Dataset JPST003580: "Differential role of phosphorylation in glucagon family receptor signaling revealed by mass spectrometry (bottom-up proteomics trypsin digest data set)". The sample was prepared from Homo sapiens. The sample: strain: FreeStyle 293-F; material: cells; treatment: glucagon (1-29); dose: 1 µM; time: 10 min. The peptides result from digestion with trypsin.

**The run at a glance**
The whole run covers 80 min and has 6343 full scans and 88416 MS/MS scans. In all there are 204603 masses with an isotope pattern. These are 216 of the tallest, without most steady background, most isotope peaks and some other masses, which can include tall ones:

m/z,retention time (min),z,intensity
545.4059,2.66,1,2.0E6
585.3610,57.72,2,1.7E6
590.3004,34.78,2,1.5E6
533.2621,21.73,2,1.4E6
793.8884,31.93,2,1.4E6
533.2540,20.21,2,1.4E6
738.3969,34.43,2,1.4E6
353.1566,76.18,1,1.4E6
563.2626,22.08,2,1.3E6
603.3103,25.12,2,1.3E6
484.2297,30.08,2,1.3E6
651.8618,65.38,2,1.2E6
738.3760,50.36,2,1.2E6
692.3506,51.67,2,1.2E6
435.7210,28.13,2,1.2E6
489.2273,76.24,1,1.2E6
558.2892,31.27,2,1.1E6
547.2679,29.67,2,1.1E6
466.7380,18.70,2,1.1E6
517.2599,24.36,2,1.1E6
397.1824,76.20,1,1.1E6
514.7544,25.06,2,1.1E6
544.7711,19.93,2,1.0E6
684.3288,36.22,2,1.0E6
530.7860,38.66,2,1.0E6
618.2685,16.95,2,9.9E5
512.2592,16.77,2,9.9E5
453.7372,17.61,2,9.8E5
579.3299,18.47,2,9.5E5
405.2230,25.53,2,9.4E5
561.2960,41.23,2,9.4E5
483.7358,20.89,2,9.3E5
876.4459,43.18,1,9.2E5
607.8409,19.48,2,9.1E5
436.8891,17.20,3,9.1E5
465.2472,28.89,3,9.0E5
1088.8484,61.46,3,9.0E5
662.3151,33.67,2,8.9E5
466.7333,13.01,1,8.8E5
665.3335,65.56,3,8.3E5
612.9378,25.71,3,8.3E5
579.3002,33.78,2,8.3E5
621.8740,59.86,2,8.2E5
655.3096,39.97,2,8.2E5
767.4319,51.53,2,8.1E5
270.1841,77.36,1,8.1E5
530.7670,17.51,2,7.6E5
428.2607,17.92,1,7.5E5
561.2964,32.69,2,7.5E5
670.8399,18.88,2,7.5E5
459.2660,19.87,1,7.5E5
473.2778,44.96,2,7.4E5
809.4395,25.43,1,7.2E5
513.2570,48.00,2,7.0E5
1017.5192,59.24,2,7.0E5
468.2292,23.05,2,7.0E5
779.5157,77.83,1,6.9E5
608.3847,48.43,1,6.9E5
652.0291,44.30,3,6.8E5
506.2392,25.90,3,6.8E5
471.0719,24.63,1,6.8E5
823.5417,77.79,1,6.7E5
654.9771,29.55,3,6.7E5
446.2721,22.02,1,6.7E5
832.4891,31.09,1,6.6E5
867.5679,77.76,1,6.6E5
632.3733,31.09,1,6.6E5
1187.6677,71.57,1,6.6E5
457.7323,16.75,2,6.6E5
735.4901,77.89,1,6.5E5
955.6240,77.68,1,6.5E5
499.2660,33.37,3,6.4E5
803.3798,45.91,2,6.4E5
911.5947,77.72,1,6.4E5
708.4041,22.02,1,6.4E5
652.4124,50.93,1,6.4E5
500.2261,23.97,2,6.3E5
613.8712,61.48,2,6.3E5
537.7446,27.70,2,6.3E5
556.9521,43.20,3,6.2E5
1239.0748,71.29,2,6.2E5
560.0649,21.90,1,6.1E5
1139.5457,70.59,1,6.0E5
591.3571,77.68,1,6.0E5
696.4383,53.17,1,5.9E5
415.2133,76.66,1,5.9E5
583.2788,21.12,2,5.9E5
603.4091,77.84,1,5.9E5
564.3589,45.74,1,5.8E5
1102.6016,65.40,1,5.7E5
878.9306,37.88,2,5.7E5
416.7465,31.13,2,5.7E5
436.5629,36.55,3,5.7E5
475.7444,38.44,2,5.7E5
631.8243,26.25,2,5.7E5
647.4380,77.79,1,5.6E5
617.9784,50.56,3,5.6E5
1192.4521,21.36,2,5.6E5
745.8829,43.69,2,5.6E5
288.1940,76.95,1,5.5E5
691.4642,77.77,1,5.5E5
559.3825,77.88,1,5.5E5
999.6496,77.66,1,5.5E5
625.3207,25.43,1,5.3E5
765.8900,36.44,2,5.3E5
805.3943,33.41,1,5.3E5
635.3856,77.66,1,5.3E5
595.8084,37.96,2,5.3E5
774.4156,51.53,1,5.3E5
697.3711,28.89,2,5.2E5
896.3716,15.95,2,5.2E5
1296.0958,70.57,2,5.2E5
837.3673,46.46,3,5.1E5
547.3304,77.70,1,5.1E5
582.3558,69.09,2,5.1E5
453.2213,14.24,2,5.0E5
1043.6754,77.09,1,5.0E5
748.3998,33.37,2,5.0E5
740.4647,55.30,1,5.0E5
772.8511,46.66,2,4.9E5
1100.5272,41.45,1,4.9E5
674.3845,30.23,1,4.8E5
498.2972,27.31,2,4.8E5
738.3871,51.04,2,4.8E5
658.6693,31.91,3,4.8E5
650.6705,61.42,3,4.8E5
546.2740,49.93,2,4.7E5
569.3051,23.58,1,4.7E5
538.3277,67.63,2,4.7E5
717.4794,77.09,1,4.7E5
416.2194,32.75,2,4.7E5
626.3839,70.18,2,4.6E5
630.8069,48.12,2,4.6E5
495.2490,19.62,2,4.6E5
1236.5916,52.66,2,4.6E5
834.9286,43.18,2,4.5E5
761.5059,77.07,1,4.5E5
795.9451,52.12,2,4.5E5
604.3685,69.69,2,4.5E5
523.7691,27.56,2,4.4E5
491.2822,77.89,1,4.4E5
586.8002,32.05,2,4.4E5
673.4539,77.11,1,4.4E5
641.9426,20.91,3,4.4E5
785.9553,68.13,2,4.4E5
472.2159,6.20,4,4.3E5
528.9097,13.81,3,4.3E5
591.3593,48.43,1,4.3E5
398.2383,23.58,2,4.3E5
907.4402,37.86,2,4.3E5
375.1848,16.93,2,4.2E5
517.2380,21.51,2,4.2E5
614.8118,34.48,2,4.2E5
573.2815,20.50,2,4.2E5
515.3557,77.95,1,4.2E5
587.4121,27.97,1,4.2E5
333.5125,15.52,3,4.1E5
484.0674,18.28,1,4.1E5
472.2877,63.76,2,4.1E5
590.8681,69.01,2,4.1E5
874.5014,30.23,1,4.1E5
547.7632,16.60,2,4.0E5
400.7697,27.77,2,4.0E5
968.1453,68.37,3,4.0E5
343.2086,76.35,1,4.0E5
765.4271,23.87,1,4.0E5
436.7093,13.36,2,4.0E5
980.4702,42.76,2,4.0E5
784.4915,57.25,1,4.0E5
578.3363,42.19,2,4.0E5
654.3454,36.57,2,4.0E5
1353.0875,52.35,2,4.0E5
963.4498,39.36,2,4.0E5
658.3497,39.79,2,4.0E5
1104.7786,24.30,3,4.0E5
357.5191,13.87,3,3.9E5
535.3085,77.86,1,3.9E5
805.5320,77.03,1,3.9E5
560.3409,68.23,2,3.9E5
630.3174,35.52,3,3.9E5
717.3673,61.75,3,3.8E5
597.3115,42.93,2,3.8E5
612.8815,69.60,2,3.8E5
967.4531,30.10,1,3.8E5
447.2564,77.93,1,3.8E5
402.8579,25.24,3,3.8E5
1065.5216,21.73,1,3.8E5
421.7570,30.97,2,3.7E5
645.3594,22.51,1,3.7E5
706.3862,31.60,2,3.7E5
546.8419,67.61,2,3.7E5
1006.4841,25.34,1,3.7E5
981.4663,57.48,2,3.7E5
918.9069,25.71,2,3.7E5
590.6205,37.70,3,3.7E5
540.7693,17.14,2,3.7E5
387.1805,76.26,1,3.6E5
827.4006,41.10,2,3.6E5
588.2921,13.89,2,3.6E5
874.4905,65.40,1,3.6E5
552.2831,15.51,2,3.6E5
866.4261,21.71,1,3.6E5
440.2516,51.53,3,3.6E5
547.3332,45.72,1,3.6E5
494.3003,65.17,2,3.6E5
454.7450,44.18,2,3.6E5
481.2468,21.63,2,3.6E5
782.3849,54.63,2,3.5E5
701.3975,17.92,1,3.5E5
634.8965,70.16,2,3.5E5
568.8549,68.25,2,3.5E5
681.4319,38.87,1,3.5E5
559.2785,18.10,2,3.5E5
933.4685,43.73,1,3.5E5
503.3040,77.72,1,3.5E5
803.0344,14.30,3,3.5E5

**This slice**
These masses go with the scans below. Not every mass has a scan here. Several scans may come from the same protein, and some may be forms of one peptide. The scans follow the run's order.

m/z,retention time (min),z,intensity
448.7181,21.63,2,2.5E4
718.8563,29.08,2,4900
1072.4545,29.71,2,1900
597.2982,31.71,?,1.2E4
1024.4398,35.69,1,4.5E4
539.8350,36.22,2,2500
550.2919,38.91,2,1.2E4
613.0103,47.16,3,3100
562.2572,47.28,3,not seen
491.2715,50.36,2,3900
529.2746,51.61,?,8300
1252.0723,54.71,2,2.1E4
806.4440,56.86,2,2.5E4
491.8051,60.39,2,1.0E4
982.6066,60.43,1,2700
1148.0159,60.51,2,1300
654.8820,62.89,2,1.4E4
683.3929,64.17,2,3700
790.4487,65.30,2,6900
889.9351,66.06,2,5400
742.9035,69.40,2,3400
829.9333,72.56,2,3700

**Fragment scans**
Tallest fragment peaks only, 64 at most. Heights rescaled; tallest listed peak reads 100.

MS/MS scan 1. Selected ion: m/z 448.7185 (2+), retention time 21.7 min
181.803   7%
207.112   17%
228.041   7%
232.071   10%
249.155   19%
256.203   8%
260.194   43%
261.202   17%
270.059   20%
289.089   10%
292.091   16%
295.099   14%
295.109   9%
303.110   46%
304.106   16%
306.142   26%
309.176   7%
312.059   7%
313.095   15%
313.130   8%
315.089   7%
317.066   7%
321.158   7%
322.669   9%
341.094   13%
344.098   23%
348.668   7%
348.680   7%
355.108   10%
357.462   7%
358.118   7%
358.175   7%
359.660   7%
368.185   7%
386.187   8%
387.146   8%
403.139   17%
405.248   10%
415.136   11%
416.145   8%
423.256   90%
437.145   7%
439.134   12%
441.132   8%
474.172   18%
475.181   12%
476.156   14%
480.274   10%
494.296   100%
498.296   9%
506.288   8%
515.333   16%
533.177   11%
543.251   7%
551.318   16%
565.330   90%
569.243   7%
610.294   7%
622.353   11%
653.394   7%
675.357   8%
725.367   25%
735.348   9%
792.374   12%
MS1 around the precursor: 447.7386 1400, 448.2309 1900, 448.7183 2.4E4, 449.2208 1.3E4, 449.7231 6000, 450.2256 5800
Best match: AC[+57.0215]QNYLK [0.65]
Marked peaks:
232.071: b2
260.194: y2
405.248: y3-H2O
423.256: y3
474.172: b4

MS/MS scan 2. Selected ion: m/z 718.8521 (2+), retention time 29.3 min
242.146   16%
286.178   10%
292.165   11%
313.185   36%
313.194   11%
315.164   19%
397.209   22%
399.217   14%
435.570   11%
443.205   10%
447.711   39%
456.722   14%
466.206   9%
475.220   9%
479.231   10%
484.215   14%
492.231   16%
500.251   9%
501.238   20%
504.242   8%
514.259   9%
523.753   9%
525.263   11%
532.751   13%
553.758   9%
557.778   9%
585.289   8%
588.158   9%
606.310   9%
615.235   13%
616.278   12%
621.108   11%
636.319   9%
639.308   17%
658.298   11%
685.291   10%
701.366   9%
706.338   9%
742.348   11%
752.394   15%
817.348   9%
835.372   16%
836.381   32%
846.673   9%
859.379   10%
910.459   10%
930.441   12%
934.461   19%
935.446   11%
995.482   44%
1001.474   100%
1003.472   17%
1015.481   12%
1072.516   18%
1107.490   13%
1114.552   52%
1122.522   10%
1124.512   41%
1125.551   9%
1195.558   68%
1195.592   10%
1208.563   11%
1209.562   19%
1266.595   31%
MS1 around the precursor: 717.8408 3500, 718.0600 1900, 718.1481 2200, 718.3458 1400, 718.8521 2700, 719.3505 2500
Best match: [+57.0215]-IAAENELNQSYK [0.90]
Marked peaks:
242.146: b2
292.165: y2-H2O
313.185: b3
397.209: y3
525.263: y4
553.758: y9-H2O²⁺
639.308: y5
752.394: y6
995.482: y8
1107.490: y9-NH3
1124.512: y9
1195.558: y10
1266.595: y11

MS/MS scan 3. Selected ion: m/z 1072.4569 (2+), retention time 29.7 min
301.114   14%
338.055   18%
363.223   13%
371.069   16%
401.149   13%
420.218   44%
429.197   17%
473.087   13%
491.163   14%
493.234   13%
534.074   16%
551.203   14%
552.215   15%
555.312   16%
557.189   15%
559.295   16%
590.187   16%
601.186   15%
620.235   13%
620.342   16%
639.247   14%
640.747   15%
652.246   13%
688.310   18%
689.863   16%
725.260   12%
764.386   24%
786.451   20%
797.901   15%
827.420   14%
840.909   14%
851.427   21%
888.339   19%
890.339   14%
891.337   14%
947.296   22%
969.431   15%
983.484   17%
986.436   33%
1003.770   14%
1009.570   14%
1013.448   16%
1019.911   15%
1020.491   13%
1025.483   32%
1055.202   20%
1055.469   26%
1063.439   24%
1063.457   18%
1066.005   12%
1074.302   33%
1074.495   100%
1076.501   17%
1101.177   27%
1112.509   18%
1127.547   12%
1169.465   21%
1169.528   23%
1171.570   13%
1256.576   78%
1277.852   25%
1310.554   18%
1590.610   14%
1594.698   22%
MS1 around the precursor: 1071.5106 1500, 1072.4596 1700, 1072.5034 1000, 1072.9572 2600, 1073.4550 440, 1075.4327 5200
Best match: GDSSGFSSYSGSSSSGSSISSAR [0.99]
Marked peaks:
420.218: y4
551.203: b6
620.235: b7-H2O
620.342: y6
725.260: b8
764.386: y8
851.427: y9
888.339: b9
986.436: y21²⁺
1025.483: y11
1063.457: precursor-H2O²⁺
1112.509: y12
1169.528: y13
1256.576: y14

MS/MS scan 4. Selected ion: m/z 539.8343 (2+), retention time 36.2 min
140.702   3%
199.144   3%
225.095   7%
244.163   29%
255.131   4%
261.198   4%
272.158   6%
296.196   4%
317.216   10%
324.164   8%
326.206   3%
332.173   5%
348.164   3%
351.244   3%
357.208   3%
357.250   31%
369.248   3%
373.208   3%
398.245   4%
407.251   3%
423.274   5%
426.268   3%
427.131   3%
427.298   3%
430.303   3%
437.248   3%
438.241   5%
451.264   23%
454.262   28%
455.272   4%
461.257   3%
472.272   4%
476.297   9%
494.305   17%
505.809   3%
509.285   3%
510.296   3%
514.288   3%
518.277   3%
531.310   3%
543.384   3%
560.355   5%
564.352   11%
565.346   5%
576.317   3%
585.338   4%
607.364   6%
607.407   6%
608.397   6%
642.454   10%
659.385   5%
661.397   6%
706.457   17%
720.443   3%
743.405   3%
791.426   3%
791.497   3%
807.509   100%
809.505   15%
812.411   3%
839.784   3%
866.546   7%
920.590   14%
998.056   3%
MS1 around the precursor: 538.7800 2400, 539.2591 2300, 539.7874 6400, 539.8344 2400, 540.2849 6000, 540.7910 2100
Best match: [+57.0215]-TLTVLHPLK [0.90]
Marked peaks:
244.163: a2
272.158: b2
357.250: y3
373.208: b3
451.264: TVLH internal
454.262: b4-H2O
472.272: b4
476.297: y4-H2O
494.305: y4
706.457: y6
807.509: y7
920.590: y8

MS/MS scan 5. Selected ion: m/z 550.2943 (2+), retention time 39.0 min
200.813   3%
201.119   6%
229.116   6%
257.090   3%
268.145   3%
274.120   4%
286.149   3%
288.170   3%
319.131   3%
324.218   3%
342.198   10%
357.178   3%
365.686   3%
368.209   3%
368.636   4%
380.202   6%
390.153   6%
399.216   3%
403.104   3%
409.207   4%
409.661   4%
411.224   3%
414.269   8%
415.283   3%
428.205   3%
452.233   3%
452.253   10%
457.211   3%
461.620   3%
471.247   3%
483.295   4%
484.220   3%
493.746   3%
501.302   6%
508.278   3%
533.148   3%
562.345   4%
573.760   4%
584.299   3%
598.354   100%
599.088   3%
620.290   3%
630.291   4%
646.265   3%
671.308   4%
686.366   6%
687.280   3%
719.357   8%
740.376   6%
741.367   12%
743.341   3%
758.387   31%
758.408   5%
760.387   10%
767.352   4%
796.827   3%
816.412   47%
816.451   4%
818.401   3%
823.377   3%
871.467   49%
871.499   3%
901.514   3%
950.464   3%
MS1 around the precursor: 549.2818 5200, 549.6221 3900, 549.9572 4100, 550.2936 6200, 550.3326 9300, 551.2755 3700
Best match: DILC[+57.0215]PSGPIK [0.99]
Marked peaks:
229.116: b2
274.120: LC[+57.0215] internal
342.198: b3
414.269: y4
483.295: y5-H2O
484.220: b4-H2O
501.302: y5
598.354: y6
740.376: y7-H2O
741.367: y7-NH3
743.341: b7
758.387: y7
871.467: y8

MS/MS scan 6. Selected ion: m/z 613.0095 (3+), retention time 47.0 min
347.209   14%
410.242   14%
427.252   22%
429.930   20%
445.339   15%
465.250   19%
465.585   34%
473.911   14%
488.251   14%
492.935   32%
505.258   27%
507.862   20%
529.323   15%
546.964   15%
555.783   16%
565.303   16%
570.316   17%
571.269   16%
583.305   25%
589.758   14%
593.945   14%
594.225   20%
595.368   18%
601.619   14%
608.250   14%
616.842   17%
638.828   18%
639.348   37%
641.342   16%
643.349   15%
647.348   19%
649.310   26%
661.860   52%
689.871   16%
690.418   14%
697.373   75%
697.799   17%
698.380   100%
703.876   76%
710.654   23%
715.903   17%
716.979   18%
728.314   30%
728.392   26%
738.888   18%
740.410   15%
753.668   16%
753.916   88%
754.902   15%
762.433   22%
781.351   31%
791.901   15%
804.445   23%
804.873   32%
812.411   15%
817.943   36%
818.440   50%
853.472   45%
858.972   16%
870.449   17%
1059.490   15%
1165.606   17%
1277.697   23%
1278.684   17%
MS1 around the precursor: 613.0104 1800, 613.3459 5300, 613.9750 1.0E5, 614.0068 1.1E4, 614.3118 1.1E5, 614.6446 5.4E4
Best match: TKPVTGNLRPEEALQAL [0.99]
Marked peaks:
427.252: y4-NH3
570.316: y10²⁺
647.348: y12-NH3²⁺
661.860: b12²⁺
697.373: b13²⁺
698.380: b7
753.916: b14²⁺
804.445: y15²⁺
817.943: b15²⁺
818.440: b15²⁺ isotope
853.472: b16²⁺
870.449: y8

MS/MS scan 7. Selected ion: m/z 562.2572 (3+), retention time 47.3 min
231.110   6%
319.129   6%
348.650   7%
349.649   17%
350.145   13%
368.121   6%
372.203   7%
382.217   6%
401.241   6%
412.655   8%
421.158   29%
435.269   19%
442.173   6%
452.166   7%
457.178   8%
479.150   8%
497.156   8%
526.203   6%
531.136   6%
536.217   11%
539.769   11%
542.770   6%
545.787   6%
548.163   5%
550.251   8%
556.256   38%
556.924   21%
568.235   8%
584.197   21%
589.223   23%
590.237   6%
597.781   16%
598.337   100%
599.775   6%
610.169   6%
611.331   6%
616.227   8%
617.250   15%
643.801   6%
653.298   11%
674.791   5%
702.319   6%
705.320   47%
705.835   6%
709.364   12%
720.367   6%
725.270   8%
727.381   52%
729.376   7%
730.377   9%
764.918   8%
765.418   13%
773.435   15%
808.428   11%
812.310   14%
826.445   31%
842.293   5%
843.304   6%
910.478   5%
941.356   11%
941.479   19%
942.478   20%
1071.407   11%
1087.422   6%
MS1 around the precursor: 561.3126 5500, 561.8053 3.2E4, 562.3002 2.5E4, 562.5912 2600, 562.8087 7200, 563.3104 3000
Best match: QFSEDHDVEYFLR [0.99]
Marked peaks:
368.121: DHD internal
421.158: b7-H2O²⁺
435.269: y3
539.769: y8²⁺
556.256: precursor-H2O³⁺
589.223: b5-H2O
598.337: y4
617.250: b10-NH3²⁺
653.298: y10-NH3²⁺
705.320: y11²⁺
709.364: y5-H2O
727.381: y5
808.428: y6-H2O
826.445: y6
842.293: b7-NH3
941.356: b8-NH3
941.479: y7
942.478: y7 isotope
1087.422: b9

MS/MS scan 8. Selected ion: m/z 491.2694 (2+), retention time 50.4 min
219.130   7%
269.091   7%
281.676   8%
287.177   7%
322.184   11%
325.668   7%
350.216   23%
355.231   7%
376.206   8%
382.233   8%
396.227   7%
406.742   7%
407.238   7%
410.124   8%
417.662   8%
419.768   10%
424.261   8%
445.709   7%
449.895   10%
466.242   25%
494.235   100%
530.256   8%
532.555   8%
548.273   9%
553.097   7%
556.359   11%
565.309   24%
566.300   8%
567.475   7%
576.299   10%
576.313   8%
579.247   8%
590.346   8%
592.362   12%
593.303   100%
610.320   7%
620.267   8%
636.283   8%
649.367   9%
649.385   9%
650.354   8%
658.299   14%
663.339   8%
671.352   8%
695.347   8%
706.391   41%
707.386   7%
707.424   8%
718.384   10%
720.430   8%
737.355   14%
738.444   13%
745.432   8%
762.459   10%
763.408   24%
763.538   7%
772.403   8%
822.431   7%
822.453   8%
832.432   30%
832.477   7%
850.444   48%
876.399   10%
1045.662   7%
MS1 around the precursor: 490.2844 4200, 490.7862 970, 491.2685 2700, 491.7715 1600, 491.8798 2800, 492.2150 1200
Best match: DGALHVIGSL [0.99]
Marked peaks:
219.130: y2
350.216: LHV internal
407.238: HVIG internal
466.242: a5
494.235: b5
565.309: a6
593.303: b6
706.391: b7
720.430: y7-H2O
738.444: y7
763.408: b8
832.432: b9-H2O
850.444: b9

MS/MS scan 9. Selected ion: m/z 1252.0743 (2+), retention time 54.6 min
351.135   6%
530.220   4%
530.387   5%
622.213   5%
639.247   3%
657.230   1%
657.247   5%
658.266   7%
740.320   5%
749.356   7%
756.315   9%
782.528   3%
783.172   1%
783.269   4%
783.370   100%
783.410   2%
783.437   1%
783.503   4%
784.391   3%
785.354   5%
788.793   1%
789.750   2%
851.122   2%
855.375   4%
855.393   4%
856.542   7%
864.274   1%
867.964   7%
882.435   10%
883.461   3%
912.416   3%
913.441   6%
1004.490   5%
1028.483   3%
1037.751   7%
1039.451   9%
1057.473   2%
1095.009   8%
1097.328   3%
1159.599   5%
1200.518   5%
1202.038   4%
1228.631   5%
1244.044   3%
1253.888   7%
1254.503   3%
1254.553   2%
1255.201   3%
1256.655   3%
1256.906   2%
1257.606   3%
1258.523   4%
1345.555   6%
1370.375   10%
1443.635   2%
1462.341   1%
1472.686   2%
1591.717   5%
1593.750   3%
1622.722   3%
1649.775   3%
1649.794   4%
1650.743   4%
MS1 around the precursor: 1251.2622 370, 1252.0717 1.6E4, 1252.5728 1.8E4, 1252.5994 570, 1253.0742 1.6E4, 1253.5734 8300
Best match: SYGGYEVVGGSSDSYLVPGMTYSK [0.90]
Marked peaks:
639.247: b6-H2O
657.247: b6
756.315: b7
783.370: y7
855.393: b8
882.435: y8
912.416: b9
1258.523: b13
1345.555: b14
1591.717: y15

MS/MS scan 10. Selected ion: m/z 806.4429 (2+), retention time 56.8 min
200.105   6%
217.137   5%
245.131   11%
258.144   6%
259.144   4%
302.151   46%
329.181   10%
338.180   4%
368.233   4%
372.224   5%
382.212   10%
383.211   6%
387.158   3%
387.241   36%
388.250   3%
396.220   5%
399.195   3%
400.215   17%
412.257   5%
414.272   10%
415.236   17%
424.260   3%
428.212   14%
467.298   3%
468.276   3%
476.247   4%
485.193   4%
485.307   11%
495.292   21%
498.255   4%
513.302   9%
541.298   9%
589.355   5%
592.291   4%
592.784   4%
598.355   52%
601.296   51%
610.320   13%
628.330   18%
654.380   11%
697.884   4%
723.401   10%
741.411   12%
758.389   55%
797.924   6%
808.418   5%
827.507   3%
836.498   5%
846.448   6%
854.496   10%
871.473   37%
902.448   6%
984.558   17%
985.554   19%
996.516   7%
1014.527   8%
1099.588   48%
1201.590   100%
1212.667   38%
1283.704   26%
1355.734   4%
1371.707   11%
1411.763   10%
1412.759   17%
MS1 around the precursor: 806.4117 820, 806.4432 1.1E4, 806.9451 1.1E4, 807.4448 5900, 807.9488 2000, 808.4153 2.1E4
Compared with scan 5, this peptide measures about 512.30 Da heavier. The peaks in common include scan 5's y4, y6, y7 and y8. Shifted by that mass: that scan's b2 to 741.411 (b8 here), b3 to 854.496 (b9 here).
Best match: TVGAALDILC[+57.0215]PSGPIK [0.99]
Marked peaks:
200.105: GAA internal
258.144: b3
329.181: b4
372.224: a5
382.212: b5-H2O
400.215: b5
414.272: y4
485.307: a6
495.292: b6-H2O
513.302: b6
598.355: y6
610.320: b7-H2O
628.330: b7
723.401: b8-H2O
741.411: b8
758.389: y7
797.924: precursor-NH3²⁺
836.498: b9-H2O
854.496: b9
871.473: y8
984.558: y9
985.554: y9 isotope
996.516: b10-H2O
1014.527: b10
1099.588: y10
1212.667: y11
1283.704: y12
1411.763: y14
1412.759: y14 isotope

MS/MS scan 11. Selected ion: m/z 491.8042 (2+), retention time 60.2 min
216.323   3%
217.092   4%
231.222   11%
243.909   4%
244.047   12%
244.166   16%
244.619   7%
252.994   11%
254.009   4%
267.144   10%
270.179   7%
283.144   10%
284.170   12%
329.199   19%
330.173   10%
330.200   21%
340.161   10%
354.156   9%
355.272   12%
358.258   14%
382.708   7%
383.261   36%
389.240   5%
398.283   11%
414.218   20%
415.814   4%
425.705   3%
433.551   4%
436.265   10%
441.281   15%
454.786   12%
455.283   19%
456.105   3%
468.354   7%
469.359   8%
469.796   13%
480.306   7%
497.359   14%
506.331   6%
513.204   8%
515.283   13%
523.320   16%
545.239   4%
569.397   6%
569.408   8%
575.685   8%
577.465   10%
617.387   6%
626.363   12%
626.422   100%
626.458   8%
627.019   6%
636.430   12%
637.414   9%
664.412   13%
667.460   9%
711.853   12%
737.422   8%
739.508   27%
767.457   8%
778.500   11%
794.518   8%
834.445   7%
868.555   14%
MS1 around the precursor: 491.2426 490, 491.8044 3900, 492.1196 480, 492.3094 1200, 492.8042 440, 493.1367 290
Best match: [+57.0215]-WLGVLLPK [0.90]
Marked peaks:
244.166: y2
270.179: LGV internal
329.199: a2
414.218: b3
569.397: y5
626.363: b5
626.422: y6
739.508: y7

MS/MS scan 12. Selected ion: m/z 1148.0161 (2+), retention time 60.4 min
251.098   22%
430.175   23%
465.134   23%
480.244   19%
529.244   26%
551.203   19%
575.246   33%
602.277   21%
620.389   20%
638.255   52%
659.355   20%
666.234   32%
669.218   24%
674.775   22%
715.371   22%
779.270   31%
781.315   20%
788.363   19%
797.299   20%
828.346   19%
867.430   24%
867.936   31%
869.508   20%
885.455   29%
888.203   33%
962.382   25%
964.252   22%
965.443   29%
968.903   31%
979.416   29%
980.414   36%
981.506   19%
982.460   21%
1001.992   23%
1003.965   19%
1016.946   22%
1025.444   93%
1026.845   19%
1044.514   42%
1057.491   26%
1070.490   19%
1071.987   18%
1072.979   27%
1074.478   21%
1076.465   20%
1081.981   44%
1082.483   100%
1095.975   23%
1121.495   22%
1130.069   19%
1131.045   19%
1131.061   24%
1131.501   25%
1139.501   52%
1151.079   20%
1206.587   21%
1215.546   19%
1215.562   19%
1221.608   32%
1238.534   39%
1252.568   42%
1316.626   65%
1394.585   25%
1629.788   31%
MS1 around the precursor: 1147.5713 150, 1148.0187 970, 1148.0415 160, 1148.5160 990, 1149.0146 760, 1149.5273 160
Best match: YSDNWEAITGTGDPEHYLIN [0.99]
Marked peaks:
251.098: b2
430.175: NWE internal
659.355: y5
867.430: y7-H2O
885.455: y7
962.382: b8-NH3
965.443: y17²⁺
968.903: b17²⁺
979.416: b8
980.414: b8 isotope
982.460: y8-H2O
1016.946: b18-NH3²⁺
1025.444: b18²⁺
1057.491: y9
1072.979: b19-H2O²⁺
1081.981: b19²⁺
1082.483: b19²⁺ isotope
1139.501: precursor-NH3²⁺
1215.562: y11
1238.534: b11
1316.626: y12
1629.788: y15

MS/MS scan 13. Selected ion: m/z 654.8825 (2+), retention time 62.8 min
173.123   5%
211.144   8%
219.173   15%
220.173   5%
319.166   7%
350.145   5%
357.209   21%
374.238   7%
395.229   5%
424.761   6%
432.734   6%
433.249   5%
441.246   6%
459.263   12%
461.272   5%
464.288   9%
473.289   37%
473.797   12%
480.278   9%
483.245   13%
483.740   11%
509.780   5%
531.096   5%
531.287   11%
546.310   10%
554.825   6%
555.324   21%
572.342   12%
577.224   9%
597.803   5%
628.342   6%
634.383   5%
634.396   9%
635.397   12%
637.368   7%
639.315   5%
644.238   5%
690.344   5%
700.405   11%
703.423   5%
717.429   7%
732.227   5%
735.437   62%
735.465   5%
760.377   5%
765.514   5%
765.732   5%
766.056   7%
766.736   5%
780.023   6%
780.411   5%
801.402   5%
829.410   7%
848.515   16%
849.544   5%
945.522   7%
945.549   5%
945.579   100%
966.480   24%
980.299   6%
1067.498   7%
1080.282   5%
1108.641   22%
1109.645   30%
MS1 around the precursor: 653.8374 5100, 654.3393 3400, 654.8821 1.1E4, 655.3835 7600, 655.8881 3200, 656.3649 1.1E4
Best match: SLYPLTFIQVK [0.99]
Marked peaks:
211.144: PL internal
357.209: y3-NH3
374.238: y3
424.761: y7²⁺
464.288: y8-H2O²⁺
473.289: y8²⁺
546.310: y9-NH3²⁺
554.825: y9²⁺
572.342: PLTFI internal
634.396: y5
700.405: PLTFIQ internal
717.429: y6-H2O
735.437: y6
848.515: y7
945.579: y8
1108.641: y9
1109.645: y9 isotope

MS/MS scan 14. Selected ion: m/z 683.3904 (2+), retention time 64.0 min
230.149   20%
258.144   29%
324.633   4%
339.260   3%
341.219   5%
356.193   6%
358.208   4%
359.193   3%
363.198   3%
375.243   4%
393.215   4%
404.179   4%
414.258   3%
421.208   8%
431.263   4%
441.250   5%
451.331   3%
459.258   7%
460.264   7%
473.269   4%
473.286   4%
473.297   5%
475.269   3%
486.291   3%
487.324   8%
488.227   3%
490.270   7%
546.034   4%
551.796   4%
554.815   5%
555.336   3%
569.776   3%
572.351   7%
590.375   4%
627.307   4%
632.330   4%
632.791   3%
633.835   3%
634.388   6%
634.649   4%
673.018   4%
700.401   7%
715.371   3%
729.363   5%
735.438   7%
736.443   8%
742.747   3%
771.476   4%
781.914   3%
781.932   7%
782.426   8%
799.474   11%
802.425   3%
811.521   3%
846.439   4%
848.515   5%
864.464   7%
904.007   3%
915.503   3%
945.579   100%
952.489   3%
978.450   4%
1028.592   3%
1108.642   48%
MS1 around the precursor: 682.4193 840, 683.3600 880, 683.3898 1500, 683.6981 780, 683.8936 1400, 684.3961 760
Against scan 13, this peptide measures about 57.02 Da heavier. Recurring here: scan 13's y5, y6, y7, y8, y8²⁺, y9 and y9²⁺.
Best match: [+57.0215]-SLYPLTFIQVK [0.50]
Marked peaks:
230.149: a2
258.144: b2
341.219: IQV internal
393.215: a3
421.208: b3
459.258: PLTF internal
473.297: y8²⁺
487.324: y4
554.815: y9²⁺
634.388: y5
700.401: PLTFIQ internal
735.438: y6
848.515: y7
945.579: y8
1108.642: y9

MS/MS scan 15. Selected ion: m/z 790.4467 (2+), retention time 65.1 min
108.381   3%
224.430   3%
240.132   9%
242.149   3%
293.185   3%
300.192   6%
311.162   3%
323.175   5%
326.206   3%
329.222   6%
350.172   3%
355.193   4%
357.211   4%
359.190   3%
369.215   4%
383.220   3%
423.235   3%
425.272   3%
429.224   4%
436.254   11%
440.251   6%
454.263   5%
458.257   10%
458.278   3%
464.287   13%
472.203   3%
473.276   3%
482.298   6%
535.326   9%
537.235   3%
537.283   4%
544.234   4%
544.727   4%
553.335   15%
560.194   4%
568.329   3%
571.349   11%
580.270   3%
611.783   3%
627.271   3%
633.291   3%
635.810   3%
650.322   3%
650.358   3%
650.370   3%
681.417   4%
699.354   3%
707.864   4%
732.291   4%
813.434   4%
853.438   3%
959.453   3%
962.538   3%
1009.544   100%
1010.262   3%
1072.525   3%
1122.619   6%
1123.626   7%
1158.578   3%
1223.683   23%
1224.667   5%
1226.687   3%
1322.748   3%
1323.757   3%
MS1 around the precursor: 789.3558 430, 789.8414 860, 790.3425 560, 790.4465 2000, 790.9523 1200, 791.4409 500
Best match: ASVVTLPVYLNFTR [0.99]
Marked peaks:
240.132: b3-H2O
300.192: VVT internal
357.211: b4
423.235: y3
440.251: b5-H2O
458.257: b5
473.276: LPVY internal
537.283: y4
553.335: b6-H2O
571.349: b6
650.358: y5
813.434: y6
1009.544: y8
1122.619: y9
1123.626: y9 isotope
1223.683: y10
1322.748: y11
1323.757: y11 isotope

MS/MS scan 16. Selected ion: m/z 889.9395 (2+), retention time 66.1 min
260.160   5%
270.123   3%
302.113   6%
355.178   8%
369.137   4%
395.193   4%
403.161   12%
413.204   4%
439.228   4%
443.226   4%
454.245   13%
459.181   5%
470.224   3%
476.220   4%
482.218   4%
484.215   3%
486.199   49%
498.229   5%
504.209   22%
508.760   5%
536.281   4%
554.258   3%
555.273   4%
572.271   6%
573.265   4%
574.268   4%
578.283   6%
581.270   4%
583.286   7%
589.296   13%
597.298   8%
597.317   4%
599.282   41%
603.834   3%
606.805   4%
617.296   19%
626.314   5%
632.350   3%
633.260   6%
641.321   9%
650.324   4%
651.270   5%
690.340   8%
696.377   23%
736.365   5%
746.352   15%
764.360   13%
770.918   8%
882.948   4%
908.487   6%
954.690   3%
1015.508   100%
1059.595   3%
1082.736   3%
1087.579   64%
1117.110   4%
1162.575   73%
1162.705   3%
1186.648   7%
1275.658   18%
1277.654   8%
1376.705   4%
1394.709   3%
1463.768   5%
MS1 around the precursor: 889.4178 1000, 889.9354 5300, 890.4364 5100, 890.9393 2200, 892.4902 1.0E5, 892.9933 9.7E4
Best match: TDWTIFPLDTEDAVR [0.90]
Marked peaks:
302.113: DW internal
403.161: b3
443.226: y4-NH3
486.199: b4-H2O
504.209: b4
572.271: y5-NH3
589.296: y5
599.282: b5-H2O
617.296: b5
690.340: y6
736.365: a6
746.352: b6-H2O
764.360: b6
1015.508: y9
1162.575: y10
1275.658: y11
1376.705: y12

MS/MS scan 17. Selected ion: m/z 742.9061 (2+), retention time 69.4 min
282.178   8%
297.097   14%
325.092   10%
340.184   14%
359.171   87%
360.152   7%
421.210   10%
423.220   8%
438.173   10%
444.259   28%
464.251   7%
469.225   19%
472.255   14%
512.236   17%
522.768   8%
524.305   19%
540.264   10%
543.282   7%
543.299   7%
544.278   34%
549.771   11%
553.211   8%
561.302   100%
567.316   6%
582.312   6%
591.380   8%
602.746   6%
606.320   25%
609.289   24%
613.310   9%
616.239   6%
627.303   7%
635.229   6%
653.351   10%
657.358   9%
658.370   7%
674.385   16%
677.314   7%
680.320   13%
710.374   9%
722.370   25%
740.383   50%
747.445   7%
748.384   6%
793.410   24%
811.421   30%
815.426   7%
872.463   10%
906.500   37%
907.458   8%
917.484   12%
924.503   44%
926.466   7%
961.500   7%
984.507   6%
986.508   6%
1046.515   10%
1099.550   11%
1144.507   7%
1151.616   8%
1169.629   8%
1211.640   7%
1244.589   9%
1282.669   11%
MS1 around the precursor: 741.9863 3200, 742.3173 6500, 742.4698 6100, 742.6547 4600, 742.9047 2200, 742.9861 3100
Best match: IAPLEEGTLPFNLA [0.99]
Marked peaks:
282.178: b3
340.184: PLE internal
359.171: PFN internal
464.251: y4
472.255: LPFN internal
524.305: b5
544.278: y5-NH3
561.302: y5
627.303: PLEEGT internal
653.351: b6
657.358: y6-NH3
674.385: y6
710.374: b7
793.410: b8-H2O
811.421: b8
815.426: y8-NH3
906.500: b9-H2O
924.503: b9
961.500: y9
1282.669: b12

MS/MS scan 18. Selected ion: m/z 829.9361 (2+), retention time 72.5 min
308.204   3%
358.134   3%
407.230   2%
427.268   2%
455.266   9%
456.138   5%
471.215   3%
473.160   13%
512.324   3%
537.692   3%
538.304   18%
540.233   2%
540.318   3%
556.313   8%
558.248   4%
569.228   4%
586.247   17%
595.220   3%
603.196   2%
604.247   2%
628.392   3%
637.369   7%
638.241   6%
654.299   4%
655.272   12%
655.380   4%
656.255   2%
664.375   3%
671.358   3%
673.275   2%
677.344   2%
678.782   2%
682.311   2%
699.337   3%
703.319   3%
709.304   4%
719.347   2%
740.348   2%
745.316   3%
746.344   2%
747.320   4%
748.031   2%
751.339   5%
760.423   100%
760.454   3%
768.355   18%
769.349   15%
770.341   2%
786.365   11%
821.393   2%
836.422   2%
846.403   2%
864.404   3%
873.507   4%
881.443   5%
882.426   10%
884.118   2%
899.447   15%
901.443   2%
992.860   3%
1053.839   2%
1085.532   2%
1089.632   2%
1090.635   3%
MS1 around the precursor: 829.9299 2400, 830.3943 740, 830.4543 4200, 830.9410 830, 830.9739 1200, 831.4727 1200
Best match: NNEDISIIPPLFTVS [0.90]
Marked peaks:
358.134: b3
455.266: PPLF internal
456.138: b4-NH3
473.160: b4
556.313: PPLFT internal
558.248: a5
569.228: b5-NH3
586.247: b5
655.272: b6-H2O
655.380: PPLFTV internal
656.255: b6-NH3
673.275: b6
760.423: y7
768.355: b7-H2O
769.349: b7-NH3
786.365: b7
873.507: y8
881.443: b8-H2O
882.426: b8-NH3
899.447: b8

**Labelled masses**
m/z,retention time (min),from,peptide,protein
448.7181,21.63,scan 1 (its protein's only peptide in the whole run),AC[+57.0215]QNYLK (uncertain),"PCTP, if the peptide is right (rests on one peptide)"
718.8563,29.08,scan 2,[+57.0215]-IAAENELNQSYK,IPO8
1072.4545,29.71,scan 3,GDSSGFSSYSGSSSSGSSISSAR,"CDSN, a contaminant"
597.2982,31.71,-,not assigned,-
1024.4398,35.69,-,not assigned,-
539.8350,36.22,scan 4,[+57.0215]-TLTVLHPLK,YIPF5
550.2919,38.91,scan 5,DILC[+57.0215]PSGPIK,GLB1
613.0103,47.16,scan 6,TKPVTGNLRPEEALQAL,DYNC1H1
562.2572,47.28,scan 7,QFSEDHDVEYFLR,GLB1
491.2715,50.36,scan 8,DGALHVIGSL,IPO8
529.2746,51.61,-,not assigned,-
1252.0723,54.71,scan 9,SYGGYEVVGGSSDSYLVPGMTYSK,"CDSN, a contaminant"
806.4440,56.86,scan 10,TVGAALDILC[+57.0215]PSGPIK,GLB1
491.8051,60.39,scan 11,[+57.0215]-WLGVLLPK,GLB1
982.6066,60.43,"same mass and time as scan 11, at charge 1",[+57.0215]-WLGVLLPK,GLB1
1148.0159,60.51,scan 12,YSDNWEAITGTGDPEHYLIN,IGF2R
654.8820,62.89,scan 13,SLYPLTFIQVK,GLB1
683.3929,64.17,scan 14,[+57.0215]-SLYPLTFIQVK (uncertain),"GLB1, if the peptide is right"
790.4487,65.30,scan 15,ASVVTLPVYLNFTR,DYNC1H1
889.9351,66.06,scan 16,TDWTIFPLDTEDAVR,GLB1
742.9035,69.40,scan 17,IAPLEEGTLPFNLA,SLC25A13
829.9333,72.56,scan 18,NNEDISIIPPLFTVS,SSR4

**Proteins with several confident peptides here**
- Scans 2 and 8: 2 peptides of Importin-8 (IPO8, O15397). These scans cover residues 20-31 and 431-440 of its 1037 residues.
- Scans 3 and 9: 2 peptides of Corneodesmosin (CDSN, Q15517), a common contaminant. These scans cover residues 60-82 and 292-315 of its 529 residues.
- Scans 5, 7, 10, 11, 13 and 16: 6 peptides of Beta-galactosidase (GLB1, P16278). These scans cover residues 97-109, 161-168, 384-410 and 507-521 of its 677 residues. Scan 14 may belong here too.
- Scans 6 and 15: 2 peptides of Cytoplasmic dynein 1 heavy chain 1 (DYNC1H1, Q14204). These scans cover residues 1264-1280 and 4602-4615 of its 4646 residues.